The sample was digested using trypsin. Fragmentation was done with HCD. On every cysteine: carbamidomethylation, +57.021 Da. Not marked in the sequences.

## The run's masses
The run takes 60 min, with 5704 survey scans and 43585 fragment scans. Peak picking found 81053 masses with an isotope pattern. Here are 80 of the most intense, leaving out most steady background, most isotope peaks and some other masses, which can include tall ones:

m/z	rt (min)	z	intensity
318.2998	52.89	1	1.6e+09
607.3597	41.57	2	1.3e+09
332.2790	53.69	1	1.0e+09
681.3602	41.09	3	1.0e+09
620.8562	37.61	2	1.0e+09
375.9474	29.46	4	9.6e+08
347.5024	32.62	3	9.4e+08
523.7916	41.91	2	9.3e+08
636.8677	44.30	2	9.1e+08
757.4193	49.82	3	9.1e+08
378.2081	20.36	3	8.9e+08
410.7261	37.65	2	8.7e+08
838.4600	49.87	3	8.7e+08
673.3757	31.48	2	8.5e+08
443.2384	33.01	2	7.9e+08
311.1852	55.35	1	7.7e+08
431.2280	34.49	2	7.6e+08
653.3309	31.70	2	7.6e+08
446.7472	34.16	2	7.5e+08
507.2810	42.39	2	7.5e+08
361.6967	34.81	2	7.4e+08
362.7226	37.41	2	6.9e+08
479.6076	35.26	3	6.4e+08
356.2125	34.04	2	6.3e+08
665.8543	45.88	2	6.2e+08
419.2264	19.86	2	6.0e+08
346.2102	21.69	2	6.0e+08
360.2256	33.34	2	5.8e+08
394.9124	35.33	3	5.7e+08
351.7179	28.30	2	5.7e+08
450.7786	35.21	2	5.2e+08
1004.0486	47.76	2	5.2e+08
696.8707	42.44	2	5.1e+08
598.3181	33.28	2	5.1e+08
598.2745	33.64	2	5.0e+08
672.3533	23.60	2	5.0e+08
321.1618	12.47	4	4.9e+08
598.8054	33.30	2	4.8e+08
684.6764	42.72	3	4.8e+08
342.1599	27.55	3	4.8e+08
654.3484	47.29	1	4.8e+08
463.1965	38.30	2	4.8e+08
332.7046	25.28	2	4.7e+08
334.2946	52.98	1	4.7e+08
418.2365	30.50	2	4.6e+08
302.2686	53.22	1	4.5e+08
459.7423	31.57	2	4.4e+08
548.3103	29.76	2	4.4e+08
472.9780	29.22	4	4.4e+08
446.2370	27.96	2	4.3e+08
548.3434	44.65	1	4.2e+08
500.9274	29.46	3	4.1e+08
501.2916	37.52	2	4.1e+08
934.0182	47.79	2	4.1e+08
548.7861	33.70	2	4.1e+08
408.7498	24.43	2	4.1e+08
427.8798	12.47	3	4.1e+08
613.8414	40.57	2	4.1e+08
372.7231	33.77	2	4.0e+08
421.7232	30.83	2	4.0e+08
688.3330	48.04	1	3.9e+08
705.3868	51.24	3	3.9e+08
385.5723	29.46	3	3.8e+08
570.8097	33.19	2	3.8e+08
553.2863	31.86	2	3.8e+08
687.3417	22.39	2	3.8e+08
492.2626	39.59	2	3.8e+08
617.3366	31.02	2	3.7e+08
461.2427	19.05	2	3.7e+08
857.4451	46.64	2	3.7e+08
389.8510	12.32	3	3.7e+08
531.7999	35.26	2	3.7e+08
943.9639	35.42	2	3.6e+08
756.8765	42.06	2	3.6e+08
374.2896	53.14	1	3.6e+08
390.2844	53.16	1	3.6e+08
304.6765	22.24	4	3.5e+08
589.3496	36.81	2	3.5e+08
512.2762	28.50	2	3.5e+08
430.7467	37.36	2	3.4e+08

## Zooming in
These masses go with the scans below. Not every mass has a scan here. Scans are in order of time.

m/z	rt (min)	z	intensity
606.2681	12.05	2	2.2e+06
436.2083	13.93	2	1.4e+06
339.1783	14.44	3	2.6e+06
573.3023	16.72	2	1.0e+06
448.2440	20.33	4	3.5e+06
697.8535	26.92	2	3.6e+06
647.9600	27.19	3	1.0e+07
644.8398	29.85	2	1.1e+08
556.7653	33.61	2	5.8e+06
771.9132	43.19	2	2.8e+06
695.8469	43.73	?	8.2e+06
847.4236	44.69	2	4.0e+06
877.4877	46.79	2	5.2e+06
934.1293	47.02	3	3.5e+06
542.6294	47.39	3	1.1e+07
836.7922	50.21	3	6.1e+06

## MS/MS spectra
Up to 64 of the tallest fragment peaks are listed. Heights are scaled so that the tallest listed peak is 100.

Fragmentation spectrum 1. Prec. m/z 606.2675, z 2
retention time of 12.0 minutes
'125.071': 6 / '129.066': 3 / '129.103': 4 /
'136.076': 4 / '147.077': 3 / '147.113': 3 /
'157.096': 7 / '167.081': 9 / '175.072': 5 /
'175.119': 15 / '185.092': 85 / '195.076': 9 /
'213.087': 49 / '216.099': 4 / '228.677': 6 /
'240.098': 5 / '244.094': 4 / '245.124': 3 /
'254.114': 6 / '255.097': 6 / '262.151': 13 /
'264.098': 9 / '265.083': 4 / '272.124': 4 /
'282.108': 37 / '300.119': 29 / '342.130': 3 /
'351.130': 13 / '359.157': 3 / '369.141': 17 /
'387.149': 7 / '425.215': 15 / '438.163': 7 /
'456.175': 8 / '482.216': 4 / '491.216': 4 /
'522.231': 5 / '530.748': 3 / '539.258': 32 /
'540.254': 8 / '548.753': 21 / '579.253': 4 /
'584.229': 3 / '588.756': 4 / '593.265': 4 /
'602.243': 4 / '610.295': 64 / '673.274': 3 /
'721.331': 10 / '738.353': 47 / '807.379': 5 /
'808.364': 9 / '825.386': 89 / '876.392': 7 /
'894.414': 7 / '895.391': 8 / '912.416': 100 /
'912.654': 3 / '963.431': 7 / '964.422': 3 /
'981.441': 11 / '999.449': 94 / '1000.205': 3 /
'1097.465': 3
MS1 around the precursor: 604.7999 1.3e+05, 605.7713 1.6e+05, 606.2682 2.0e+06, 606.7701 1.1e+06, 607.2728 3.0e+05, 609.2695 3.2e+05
Call: DPSSSQANYSR, high, 99%
Annotated peaks: 136.076 immonium Y, 147.077 internal SS-28, 175.072 internal SS, 175.119 y1, 185.092 a2, 195.076 b2-18, 213.087 b2, 216.099 internal SQ, 245.124 y2-17, 262.151 y2, 272.124 a3, 282.108 b3-18, 300.119 b3, 359.157 a4, 369.141 b4-18, 387.149 b4, 425.215 y3, 456.175 b5-18, 522.231 y4-17, 539.258 y4, 548.753 y10(2+), 584.229 b6-18, 593.265 y5-17, 602.243 b6, 610.295 y5, 673.274 b7, 721.331 y6-17, 738.353 y6, 807.379 y7-18, 808.364 y7-17, 825.386 y7, 894.414 y8-18, 895.391 y8-17, 912.416 y8, 981.441 y9-18, 999.449 y9

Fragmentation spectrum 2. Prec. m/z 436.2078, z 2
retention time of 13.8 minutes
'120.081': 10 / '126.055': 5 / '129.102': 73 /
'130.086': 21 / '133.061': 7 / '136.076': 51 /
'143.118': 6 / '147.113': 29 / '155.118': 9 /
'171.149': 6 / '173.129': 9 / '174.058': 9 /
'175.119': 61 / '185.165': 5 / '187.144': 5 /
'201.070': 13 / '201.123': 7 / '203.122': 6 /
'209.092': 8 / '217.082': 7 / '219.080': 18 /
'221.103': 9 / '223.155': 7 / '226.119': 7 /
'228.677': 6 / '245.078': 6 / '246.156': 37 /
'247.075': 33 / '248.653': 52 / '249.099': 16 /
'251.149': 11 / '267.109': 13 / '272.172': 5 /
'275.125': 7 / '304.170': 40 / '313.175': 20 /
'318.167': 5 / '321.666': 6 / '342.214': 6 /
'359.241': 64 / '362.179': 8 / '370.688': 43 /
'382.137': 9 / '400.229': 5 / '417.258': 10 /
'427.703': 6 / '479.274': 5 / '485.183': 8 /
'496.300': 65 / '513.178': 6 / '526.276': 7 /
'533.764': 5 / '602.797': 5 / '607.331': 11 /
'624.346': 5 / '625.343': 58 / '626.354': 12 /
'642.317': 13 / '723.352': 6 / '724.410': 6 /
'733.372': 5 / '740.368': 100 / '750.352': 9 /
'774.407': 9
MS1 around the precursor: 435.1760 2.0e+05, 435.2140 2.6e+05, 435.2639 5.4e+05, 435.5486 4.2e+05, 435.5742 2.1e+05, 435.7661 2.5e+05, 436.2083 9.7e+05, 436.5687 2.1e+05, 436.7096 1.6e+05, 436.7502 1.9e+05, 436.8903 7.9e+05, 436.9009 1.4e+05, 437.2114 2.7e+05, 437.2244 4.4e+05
Call: MDEHLAR, high, 99%
Annotated peaks: 175.119 y1, 217.082 internal DE-28, 219.080 a2, 223.155 internal HL-28, 245.078 internal DE, 246.156 y2, 247.075 b2, 248.653 y4(2+), 249.099 internal EH-18, 251.149 internal HL, 267.109 internal EH, 304.170 y5-18(2+), 313.175 y5(2+), 342.214 y3-17, 359.241 y3, 362.179 y6-17(2+), 370.688 y6(2+), 382.137 internal DEH, 479.274 y4-17, 485.183 a4, 496.300 y4, 513.178 b4, 607.331 y5-18, 625.343 y5, 740.368 y6

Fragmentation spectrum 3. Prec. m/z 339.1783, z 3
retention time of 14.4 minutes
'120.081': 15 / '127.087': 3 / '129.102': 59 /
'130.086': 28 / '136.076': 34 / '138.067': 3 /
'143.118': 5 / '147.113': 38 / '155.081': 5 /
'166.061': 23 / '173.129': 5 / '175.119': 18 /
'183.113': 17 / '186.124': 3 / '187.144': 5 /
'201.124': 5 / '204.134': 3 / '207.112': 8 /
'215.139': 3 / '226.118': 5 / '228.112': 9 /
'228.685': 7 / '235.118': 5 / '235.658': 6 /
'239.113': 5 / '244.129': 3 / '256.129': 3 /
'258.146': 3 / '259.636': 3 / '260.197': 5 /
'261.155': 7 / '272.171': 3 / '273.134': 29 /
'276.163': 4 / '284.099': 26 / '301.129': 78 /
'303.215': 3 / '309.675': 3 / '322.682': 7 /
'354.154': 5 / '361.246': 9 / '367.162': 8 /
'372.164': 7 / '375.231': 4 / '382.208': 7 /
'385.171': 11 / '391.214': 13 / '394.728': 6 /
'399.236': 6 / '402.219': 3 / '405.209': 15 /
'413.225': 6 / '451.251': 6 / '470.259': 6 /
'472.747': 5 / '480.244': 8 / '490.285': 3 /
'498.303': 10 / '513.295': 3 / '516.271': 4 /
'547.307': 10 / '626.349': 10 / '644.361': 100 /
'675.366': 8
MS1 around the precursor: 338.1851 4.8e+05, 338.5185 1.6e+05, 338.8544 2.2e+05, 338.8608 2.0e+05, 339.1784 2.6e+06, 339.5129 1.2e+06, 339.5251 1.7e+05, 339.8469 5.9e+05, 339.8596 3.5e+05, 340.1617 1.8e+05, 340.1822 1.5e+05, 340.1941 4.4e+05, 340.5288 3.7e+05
Call: AYHPGETLK, high, 99%
Annotated peaks: 129.102 y1-18, 130.086 y1-17, 136.076 immonium Y, 147.113 y1, 207.112 a2, 235.118 b4(2+), 260.197 y2, 322.682 y6(2+), 354.154 b3-18, 361.246 y3, 372.164 b3, 382.208 y7-18(2+), 385.171 internal PGET, 391.214 y7(2+), 472.747 y8(2+), 490.285 y4, 547.307 y5, 626.349 y6-18, 644.361 y6

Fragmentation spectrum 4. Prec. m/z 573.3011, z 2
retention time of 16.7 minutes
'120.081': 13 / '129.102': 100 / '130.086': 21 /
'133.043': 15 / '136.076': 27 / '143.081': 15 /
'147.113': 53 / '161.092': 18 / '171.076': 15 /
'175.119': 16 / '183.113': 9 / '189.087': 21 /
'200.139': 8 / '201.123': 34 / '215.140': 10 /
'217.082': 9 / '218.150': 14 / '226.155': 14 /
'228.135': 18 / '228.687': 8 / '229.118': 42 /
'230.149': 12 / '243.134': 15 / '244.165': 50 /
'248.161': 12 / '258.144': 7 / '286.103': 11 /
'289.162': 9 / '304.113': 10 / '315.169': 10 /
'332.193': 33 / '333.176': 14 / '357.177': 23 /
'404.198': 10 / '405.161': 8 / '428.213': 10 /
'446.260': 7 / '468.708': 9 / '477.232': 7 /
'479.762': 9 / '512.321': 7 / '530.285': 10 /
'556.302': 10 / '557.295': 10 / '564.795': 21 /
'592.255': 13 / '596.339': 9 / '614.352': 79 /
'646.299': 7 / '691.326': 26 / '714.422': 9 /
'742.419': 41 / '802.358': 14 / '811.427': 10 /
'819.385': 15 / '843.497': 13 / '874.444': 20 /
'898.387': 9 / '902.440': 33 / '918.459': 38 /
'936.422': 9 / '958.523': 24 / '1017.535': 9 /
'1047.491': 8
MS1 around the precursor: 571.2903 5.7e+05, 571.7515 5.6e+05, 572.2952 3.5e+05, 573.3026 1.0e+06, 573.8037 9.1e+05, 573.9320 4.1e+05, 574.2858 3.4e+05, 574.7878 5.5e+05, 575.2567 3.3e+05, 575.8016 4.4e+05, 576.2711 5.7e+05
Call: RLLETECPK, fairly high, 95%
Annotated peaks: 129.102 y1-18, 130.086 y1-17, 133.043 immonium C(cam), 147.113 y1, 226.155 y2-18, 244.165 y2, 404.198 y3, 512.321 b4, 564.795 precursor-17(2+), 596.339 b5-17, 742.419 b6, 874.444 a7, 902.440 b7

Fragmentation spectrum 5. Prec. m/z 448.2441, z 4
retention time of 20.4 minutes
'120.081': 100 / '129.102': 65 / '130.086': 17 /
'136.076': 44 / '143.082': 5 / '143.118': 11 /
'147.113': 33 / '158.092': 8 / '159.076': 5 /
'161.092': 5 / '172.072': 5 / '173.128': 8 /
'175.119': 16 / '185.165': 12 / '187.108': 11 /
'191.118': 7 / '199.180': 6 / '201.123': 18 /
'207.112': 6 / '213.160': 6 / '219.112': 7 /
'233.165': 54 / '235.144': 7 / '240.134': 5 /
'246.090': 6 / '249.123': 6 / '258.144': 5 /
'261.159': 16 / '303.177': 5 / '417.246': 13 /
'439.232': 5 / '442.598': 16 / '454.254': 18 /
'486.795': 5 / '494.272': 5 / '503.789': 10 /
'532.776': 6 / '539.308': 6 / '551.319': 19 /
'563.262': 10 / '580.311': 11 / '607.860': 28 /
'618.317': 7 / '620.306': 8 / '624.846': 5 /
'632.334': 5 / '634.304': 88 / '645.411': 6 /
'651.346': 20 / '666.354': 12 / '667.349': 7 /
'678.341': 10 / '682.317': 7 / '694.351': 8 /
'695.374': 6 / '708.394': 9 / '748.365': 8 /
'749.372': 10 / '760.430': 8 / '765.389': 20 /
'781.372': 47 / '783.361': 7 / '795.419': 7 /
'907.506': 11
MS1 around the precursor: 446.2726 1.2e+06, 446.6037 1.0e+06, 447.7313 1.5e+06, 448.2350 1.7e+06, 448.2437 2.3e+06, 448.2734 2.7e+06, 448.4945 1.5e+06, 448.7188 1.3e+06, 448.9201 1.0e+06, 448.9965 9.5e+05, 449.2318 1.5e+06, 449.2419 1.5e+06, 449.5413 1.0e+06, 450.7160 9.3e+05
Call: IVNSQGNAVFDDKVRK, high, 99%
Annotated peaks: 120.081 immonium F, 129.102 y1-18, 130.086 y1-17, 147.113 y1, 185.165 a2, 213.160 b2, 303.177 y7(3+), 454.254 y7(2+), 503.789 y8(2+), 539.308 y9(2+), 624.846 y11(2+), 645.411 y5, 760.430 y6, 907.506 y7

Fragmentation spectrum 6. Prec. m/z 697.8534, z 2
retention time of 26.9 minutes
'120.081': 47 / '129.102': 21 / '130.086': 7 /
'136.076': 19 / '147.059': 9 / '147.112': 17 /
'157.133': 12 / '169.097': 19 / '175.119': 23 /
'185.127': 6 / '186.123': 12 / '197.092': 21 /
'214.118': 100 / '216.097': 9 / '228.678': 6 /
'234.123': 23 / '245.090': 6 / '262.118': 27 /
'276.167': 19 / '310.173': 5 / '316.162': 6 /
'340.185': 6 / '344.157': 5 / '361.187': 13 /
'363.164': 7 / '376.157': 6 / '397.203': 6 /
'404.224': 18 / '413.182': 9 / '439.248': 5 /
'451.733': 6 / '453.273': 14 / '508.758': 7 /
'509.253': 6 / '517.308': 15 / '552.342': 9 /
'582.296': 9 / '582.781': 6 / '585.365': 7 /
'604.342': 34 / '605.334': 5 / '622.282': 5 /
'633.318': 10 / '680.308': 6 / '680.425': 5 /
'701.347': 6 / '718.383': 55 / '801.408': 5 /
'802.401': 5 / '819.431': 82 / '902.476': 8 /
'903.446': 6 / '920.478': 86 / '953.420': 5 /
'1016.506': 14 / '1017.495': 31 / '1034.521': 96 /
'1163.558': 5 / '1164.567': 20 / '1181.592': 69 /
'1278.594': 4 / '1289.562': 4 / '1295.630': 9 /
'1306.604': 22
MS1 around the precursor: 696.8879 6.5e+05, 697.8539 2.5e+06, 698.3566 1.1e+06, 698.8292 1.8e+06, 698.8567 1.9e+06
Call: VNFNTTNSLQTR, high, 99%
Annotated peaks: 120.081 immonium F, 175.119 y1, 186.123 a2, 197.092 b2-17, 214.118 b2, 216.097 internal NT, 234.123 internal NF-28, 262.118 internal NF, 276.167 y2, 344.157 b3-17, 361.187 b3, 363.164 internal FNT, 404.224 y3, 451.733 y8-18(2+), 508.758 y9-18(2+), 509.253 y9-17(2+), 517.308 y4, 582.296 y10-18(2+), 582.781 y10-17(2+), 604.342 y5, 718.383 y6, 802.401 y7-17, 819.431 y7, 902.476 y8-18, 903.446 y8-17, 920.478 y8, 1016.506 y9-18, 1017.495 y9-17, 1034.521 y9, 1164.567 y10-17, 1181.592 y10, 1278.594 y11-17, 1295.630 y11

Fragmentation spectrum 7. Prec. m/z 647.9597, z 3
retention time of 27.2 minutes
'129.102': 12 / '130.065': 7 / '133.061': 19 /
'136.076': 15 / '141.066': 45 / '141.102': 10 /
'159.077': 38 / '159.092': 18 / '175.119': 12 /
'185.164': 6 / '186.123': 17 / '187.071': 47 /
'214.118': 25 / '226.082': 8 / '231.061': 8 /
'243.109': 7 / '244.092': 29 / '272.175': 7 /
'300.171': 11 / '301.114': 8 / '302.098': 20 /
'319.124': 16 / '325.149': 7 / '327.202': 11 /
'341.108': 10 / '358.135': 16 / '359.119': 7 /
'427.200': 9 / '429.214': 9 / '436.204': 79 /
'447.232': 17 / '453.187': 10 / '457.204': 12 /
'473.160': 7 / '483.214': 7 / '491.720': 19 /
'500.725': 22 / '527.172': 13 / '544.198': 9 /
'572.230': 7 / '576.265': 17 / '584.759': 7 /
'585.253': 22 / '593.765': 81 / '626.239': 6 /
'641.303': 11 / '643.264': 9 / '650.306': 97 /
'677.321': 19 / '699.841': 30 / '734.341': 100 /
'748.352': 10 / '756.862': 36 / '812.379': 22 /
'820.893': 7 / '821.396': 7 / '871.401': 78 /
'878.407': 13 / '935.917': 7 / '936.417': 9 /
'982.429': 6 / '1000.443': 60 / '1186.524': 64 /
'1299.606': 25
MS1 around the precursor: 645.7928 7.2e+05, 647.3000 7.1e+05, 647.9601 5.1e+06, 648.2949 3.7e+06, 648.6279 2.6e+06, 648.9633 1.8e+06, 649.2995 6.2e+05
Call: ADDQNVLWEHGTEANSR, medium, 75%; alternatively something else, very low, 25%
Annotated peaks: 159.077 a2, 159.092 immonium W, 175.119 y1, 186.123 internal NV-28, 187.071 b2, 214.118 internal NV, 231.061 internal DD, 243.109 internal QN, 244.092 internal DQ, 272.175 internal LW-28, 300.171 internal LW, 302.098 b3, 327.202 internal NVL, 358.135 internal DQN, 359.119 internal DDQ, 427.200 y8-18(2+), 429.214 internal LWE, 436.204 y8(2+), 447.232 y4, 453.187 internal WEH, 457.204 internal DQNV, 473.160 internal DDQN, 491.720 y9-18(2+), 500.725 y9(2+), 527.172 b5-17, 544.198 b5, 584.759 y10-18(2+), 585.253 y10-17(2+), 593.765 y10(2+), 626.239 b6-17, 641.303 y11-18(2+), 643.264 b6, 650.306 y11(2+), 677.321 y6, 699.841 y12(2+), 734.341 y7, 748.352 y13-17(2+), 756.862 y13(2+), 812.379 y14-17(2+), 820.893 y14(2+), 821.396 y14(2+) isotope, 871.401 y8, 878.407 y15(2+), 935.917 y16(2+), 936.417 y16(2+) isotope, 982.429 y9-18, 1000.443 y9, 1186.524 y10, 1299.606 y11

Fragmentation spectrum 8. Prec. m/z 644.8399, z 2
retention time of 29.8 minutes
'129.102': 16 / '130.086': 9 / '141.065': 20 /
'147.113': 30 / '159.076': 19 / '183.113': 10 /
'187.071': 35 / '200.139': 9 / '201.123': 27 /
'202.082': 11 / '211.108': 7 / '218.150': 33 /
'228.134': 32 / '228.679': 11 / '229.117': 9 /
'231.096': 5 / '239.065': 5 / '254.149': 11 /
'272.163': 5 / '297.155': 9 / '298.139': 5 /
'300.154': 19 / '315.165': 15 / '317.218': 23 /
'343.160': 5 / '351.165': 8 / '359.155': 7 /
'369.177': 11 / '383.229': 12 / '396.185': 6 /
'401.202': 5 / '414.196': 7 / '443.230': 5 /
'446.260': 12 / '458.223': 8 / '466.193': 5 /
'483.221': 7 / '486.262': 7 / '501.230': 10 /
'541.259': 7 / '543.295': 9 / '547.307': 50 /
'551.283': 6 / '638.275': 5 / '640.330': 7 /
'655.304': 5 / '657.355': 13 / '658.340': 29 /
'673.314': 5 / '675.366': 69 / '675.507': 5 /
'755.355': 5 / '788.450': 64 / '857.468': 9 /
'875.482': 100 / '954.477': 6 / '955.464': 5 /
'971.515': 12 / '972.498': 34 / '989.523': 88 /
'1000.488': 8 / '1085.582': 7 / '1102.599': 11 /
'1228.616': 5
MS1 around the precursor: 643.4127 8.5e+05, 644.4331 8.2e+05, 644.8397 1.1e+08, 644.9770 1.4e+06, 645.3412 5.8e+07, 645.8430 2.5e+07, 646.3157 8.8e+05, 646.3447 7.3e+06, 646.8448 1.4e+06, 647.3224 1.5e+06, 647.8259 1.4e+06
Call: ADLNSLQTEVAK, high, 99%
Annotated peaks: 129.102 y1-18, 130.086 y1-17, 147.113 y1, 159.076 a2, 187.071 b2, 200.139 y2-18, 201.123 y2-17, 202.082 internal NS, 218.150 y2, 228.134 internal LN, 229.117 internal DL, 231.096 internal TE, 272.163 a3, 297.155 internal LNS-18, 300.154 b3, 315.165 internal LNS, 317.218 y3, 343.160 internal DLN, 359.155 internal QTE, 396.185 b4-18, 401.202 internal TEVA, 414.196 b4, 446.260 y4, 458.223 internal QTEV, 483.221 b5-18, 486.262 y9-18(2+), 501.230 b5, 543.295 y10-17(2+), 547.307 y5, 657.355 y6-18, 658.340 y6-17, 675.366 y6, 788.450 y7, 857.468 y8-18, 875.482 y8, 971.515 y9-18, 972.498 y9-17, 989.523 y9, 1085.582 y10-17, 1102.599 y10

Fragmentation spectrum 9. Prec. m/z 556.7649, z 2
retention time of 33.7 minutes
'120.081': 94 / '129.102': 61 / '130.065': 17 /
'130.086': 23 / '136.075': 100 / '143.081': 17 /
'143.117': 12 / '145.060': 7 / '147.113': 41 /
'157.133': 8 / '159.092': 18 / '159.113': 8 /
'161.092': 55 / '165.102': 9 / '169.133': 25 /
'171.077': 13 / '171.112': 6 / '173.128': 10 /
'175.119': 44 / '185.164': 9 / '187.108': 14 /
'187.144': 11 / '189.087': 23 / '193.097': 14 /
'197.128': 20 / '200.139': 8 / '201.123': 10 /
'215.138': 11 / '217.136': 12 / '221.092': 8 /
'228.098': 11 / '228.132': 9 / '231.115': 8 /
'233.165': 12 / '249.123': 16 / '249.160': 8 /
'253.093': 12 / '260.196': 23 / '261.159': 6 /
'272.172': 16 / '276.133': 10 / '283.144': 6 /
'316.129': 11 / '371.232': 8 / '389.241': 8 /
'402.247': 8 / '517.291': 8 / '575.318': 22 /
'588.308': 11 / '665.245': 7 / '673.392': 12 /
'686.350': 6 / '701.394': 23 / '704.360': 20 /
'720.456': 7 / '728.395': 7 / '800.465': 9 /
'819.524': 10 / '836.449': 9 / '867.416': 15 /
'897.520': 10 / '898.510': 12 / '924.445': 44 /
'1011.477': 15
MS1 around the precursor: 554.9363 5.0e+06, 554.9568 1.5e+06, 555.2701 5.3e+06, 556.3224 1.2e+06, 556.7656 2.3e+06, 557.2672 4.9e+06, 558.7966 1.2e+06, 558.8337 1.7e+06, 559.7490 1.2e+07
Call: TSGYEWELK, high, 99%
Annotated peaks: 129.102 y1-18, 130.086 y1-17, 136.075 immonium Y, 147.113 y1, 159.092 immonium W, 161.092 a2, 171.077 b2-18, 189.087 b2, 228.098 b3-18, 260.196 y2, 371.232 y3-18, 389.241 y3, 575.318 y4, 686.350 y5-18, 704.360 y5, 867.416 y6, 924.445 y7, 1011.477 y8

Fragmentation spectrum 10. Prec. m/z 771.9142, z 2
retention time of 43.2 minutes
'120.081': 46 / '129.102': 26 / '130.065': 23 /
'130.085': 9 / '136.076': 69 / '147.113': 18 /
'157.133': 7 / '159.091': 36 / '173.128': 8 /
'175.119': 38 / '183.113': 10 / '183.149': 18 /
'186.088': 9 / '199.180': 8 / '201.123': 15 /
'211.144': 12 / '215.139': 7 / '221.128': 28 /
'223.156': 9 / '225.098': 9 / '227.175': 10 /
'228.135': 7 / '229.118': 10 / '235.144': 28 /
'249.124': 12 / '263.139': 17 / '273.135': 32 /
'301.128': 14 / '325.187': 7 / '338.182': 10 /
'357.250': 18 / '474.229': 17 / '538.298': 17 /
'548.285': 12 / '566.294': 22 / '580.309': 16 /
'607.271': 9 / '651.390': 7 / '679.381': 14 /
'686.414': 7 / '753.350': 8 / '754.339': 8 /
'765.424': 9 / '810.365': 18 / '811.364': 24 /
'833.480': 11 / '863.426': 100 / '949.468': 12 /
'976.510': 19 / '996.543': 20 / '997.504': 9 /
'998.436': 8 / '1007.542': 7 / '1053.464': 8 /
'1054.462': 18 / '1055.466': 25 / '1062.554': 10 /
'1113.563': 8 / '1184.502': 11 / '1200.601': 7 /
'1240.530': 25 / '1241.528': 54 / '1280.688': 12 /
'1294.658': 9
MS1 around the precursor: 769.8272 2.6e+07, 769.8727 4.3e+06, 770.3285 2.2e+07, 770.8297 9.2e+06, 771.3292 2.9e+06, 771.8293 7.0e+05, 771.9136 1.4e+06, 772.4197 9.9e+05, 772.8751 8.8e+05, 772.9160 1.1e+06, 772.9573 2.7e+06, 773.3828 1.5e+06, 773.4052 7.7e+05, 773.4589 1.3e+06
Call: VYANVYFSIEPIK, fairly high, 85%; alternatively something else, very low, 15%
Annotated peaks: 120.081 immonium F, 129.102 y1-18, 130.085 y1-17, 136.076 immonium Y, 147.113 y1, 235.144 a2, 263.139 b2, 357.250 y3, 686.414 y6, 833.480 y7, 996.543 y8, 1280.688 y11

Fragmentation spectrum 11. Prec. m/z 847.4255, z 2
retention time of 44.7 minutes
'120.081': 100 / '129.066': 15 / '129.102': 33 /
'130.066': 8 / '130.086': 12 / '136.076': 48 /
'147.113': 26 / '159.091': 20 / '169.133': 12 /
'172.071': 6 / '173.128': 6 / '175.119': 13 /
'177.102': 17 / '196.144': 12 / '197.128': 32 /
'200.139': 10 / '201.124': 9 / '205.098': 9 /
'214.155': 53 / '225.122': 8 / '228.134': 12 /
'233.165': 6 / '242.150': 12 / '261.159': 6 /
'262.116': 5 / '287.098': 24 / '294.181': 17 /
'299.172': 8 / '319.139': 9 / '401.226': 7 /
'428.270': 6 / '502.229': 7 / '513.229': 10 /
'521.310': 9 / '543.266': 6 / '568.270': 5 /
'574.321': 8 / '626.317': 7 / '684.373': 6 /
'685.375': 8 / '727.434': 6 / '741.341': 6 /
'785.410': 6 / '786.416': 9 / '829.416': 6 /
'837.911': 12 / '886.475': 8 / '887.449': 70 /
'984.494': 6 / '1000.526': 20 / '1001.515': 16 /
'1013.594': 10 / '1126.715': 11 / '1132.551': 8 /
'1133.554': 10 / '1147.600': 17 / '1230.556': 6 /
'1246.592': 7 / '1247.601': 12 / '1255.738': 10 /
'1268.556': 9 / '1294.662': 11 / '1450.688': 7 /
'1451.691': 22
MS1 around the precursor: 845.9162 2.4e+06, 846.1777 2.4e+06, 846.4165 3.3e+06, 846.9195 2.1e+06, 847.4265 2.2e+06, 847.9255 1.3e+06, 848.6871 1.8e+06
Call: GNDLFFIPTDAQIDK, high, 99%
Annotated peaks: 120.081 immonium F, 129.102 y1-18, 130.086 y1-17, 147.113 y1, 172.071 b2, 287.098 b3, 513.229 internal PTDAQ, 521.310 internal LFFI, 574.321 y5, 626.317 internal PTDAQI, 887.449 y8, 1000.526 y9, 1147.600 y10, 1294.662 y11

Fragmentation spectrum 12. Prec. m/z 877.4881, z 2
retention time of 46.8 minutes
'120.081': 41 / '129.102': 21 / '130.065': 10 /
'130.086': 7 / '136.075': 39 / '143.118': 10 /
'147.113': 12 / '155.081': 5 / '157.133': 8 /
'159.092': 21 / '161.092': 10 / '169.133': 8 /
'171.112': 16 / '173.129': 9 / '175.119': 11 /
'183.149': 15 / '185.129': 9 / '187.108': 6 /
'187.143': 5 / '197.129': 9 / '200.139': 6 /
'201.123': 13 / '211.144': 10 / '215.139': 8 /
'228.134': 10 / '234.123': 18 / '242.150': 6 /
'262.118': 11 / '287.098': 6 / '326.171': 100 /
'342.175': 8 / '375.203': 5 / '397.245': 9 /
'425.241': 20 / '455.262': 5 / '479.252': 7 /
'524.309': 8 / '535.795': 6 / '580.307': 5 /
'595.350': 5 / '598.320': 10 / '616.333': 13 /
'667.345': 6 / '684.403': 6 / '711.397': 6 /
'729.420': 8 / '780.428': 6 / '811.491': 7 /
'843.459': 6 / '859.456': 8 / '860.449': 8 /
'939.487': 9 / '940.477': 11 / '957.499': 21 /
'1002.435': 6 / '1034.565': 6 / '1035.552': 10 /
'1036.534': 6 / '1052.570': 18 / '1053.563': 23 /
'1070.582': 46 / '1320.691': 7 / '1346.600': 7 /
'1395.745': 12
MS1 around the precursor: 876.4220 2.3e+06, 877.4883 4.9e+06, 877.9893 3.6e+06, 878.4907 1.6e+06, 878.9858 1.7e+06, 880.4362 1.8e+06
Call: LAGTSSVINNLPLDVVAA, high, 99%
Annotated peaks: 157.133 a2, 161.092 y2, 185.129 b2, 242.150 b3, 326.171 internal PLD, 342.175 internal INN, 425.241 internal PLDV, 455.262 internal INNL, 524.309 internal PLDVV, 598.320 b7-18, 616.333 b7, 684.403 y7, 711.397 b8-18, 729.420 b8, 843.459 b9, 939.487 b10-18, 940.477 b10-17, 957.499 b10, 1052.570 b11-18, 1053.563 b11-17, 1070.582 b11, 1395.745 b14

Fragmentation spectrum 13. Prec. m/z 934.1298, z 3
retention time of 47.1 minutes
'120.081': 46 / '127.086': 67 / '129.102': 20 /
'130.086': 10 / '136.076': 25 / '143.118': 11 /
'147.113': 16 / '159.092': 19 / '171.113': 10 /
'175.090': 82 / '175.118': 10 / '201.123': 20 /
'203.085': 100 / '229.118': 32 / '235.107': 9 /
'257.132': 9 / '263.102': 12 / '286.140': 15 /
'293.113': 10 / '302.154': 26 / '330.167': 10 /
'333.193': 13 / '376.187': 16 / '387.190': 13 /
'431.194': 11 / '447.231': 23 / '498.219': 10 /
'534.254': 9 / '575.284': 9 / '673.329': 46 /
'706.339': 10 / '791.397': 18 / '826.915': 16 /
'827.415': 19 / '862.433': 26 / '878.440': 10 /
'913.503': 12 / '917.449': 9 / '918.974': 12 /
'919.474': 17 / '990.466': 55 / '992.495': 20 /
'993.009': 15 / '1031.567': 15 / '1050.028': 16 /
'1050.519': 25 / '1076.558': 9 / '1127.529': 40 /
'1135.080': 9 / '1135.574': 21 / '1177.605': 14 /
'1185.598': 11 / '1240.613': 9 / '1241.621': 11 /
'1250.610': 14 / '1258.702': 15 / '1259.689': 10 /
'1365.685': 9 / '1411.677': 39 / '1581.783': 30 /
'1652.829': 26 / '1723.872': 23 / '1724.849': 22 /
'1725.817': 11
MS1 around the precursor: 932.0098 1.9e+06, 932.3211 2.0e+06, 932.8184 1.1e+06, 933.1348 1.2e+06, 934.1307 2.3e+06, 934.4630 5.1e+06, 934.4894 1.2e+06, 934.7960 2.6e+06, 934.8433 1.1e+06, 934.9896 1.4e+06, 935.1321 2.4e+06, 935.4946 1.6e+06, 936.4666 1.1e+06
Call: AMVETGIDFLAAGIGNIHGPYPENWK, high, 99%
Annotated peaks: 120.081 immonium F, 129.102 y1-18, 130.086 y1-17, 136.076 immonium Y, 143.118 internal GI-28, 147.113 y1, 159.092 immonium W, 171.113 internal GI, 175.090 a2, 201.123 internal VE-28, 203.085 b2, 229.118 internal VE, 235.107 internal DF-28, 263.102 internal DF, 286.140 internal GID, 302.154 b3, 330.167 internal VET, 333.193 y2, 376.187 internal IDF, 387.190 internal VETG, 431.194 b4, 447.231 y3, 673.329 y5, 706.339 y12(2+), 791.397 y14(2+), 826.915 y15(2+), 827.415 y15(2+) isotope, 862.433 y16(2+), 918.974 y17(2+), 919.474 y17(2+) isotope, 990.466 y8, 992.495 y18(2+), 1050.028 y19(2+), 1127.529 y9, 1135.080 y21(2+), 1135.574 y21(2+) isotope, 1185.598 y22(2+), 1240.613 y10, 1241.621 y23-17(2+), 1411.677 y12, 1581.783 y14, 1652.829 y15, 1723.872 y16

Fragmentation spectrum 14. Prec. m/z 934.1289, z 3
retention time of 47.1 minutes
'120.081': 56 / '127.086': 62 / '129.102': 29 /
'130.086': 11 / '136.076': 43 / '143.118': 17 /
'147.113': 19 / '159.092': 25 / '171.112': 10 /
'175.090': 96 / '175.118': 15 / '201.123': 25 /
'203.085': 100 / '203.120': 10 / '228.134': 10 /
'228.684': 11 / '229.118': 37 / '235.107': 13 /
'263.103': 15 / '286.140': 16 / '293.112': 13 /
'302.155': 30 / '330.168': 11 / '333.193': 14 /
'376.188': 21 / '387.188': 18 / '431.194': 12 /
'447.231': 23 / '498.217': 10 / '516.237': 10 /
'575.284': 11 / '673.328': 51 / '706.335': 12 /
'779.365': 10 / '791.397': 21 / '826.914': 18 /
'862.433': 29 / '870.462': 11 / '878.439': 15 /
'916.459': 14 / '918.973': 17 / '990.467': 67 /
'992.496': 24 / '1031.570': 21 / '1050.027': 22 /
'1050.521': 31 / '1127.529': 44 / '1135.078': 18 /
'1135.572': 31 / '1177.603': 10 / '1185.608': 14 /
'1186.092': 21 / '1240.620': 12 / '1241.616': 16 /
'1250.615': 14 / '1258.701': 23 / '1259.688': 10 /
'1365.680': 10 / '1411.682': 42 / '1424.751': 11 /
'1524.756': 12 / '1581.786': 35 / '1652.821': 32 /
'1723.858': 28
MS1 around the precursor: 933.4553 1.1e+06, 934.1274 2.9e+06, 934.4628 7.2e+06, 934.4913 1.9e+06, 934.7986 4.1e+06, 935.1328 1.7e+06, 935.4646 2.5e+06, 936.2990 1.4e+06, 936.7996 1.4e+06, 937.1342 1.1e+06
The same precursor as scan 13 and at about the same time. The peaks in common include that scan's y15(2+), y16, y16(2+), y17(2+), y18(2+), y19(2+), y21(2+) and y22(2+).
Call: AMVETGIDFLAAGIGNIHGPYPENWK, high, 99%
Annotated peaks: 120.081 immonium F, 129.102 y1-18, 130.086 y1-17, 136.076 immonium Y, 143.118 internal GI-28, 147.113 y1, 159.092 immonium W, 171.112 internal GI, 175.090 a2, 201.123 internal VE-28, 203.085 b2, 228.134 internal NI, 229.118 internal VE, 235.107 internal DF-28, 263.103 internal DF, 286.140 internal GID, 302.155 b3, 330.168 internal VET, 333.193 y2, 376.188 internal IDF, 387.188 internal VETG, 431.194 b4, 447.231 y3, 673.328 y5, 706.335 y12(2+), 791.397 y14(2+), 826.914 y15(2+), 862.433 y16(2+), 918.973 y17(2+), 990.467 y8, 992.496 y18(2+), 1050.027 y19(2+), 1050.521 y19(2+) isotope, 1127.529 y9, 1135.078 y21(2+), 1135.572 y21(2+) isotope, 1185.608 y22(2+), 1240.620 y10, 1241.616 y23-17(2+), 1411.682 y12, 1524.756 y13, 1581.786 y14, 1652.821 y15, 1723.858 y16

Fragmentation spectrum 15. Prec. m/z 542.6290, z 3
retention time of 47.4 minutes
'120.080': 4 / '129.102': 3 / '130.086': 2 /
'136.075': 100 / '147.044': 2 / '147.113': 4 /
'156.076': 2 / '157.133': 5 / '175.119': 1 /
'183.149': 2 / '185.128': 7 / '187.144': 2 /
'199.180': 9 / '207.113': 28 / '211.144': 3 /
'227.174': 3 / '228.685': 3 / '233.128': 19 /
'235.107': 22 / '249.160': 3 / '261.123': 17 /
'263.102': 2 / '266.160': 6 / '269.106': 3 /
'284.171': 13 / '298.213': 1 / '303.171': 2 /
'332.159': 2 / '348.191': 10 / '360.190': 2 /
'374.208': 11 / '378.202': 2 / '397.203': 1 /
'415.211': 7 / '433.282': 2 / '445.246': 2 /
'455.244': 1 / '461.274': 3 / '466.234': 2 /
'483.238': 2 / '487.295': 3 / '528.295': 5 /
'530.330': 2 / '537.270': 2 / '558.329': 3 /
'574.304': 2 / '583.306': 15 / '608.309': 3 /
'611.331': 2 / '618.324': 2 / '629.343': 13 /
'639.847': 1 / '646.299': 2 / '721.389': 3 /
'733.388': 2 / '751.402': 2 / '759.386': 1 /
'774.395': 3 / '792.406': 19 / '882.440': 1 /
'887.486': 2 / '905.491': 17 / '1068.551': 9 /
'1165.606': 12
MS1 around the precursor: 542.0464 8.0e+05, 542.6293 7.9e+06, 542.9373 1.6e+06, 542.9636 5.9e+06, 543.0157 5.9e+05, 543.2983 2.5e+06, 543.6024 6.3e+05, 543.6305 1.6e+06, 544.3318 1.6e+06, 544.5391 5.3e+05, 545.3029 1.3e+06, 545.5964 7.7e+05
Call: YALLPYLYTLMHK, high, 99%
Annotated peaks: 129.102 y1-18, 130.086 y1-17, 136.075 immonium Y, 147.113 y1, 157.133 internal AL-28, 183.149 internal LP-28, 185.128 internal AL, 199.180 internal LL-28, 207.113 a2, 211.144 internal LP, 227.174 internal LL, 233.128 internal PY-28, 235.107 b2, 261.123 internal PY, 266.160 y2-18, 269.106 internal MH, 284.171 y2, 298.213 internal ALL, 348.191 b3, 360.190 internal LYT-18, 374.208 internal LPY, 378.202 internal LYT, 397.203 y3-18, 415.211 y3, 433.282 a4, 461.274 b4, 483.238 internal TLMH, 528.295 y4, 530.330 a5, 537.270 internal PYLY, 558.329 b5, 574.304 y9-18(2+), 583.306 y9(2+), 611.331 y5-18, 629.343 y5, 639.847 y10(2+), 721.389 b6, 751.402 internal PYLYTL, 774.395 y6-18, 792.406 y6, 887.486 y7-18, 905.491 y7, 1068.551 y8, 1165.606 y9

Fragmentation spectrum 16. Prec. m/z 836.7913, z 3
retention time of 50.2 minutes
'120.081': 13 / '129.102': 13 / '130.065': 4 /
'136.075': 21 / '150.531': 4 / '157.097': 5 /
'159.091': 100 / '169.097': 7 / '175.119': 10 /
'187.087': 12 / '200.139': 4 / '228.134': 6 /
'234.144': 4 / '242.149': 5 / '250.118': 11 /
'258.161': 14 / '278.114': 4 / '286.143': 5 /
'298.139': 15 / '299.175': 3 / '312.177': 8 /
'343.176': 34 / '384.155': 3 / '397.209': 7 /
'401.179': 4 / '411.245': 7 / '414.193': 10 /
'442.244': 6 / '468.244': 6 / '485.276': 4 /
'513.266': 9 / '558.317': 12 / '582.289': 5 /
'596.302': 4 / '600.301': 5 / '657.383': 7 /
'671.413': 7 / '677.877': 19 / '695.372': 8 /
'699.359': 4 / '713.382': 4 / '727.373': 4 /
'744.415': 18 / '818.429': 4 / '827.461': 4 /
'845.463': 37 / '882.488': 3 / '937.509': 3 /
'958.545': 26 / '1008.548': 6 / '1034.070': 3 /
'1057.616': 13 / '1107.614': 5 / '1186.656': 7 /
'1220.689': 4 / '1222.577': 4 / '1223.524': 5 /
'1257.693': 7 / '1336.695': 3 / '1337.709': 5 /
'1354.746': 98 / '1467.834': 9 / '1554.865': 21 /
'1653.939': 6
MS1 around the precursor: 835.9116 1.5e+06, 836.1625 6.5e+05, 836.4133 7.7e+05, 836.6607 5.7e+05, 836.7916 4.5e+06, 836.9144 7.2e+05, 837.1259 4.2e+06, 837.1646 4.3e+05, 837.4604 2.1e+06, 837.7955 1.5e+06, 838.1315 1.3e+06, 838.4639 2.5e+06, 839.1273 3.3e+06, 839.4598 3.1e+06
Call: GVWVN(deam)GLQVSLPAEVLTSVFVHR, fairly high, 95%
Annotated peaks: 120.081 immonium F, 129.102 a2, 157.097 b2, 159.091 immonium W, 169.097 internal PA, 175.119 y1, 200.139 internal QV-28, 228.134 internal QV, 242.149 internal LQ, 298.139 internal PAE, 312.177 y2, 343.176 b3, 397.209 internal PAEV, 401.179 internal WVN(deam), 411.245 y3, 442.244 b4, 558.317 y4, 657.383 y5, 677.877 y12(2+), 727.373 b7, 744.415 y6, 827.461 y15(2+), 845.463 y7, 882.488 y16-18(2+), 958.545 y8, 1034.070 y19(2+), 1057.616 y9, 1186.656 y10, 1257.693 y11, 1337.709 y12-17, 1354.746 y12, 1467.834 y13, 1554.865 y14, 1653.939 y15

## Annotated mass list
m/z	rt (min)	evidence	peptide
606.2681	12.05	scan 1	DPSSSQANYSR
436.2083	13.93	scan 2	MDEHLAR
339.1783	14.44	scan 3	AYHPGETLK
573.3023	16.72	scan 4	RLLETECPK
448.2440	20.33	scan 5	IVNSQGNAVFDDKVRK
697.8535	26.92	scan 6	VNFNTTNSLQTR
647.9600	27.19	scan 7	ADDQNVLWEHGTEANSR (uncertain)
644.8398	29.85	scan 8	ADLNSLQTEVAK
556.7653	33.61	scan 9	TSGYEWELK
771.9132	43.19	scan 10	VYANVYFSIEPIK
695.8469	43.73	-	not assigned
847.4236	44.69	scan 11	GNDLFFIPTDAQIDK
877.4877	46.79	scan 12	LAGTSSVINNLPLDVVAA
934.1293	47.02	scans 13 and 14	AMVETGIDFLAAGIGNIHGPYPENWK
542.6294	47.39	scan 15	YALLPYLYTLMHK
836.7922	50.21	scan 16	GVWVN(deam)GLQVSLPAEVLTSVFVHR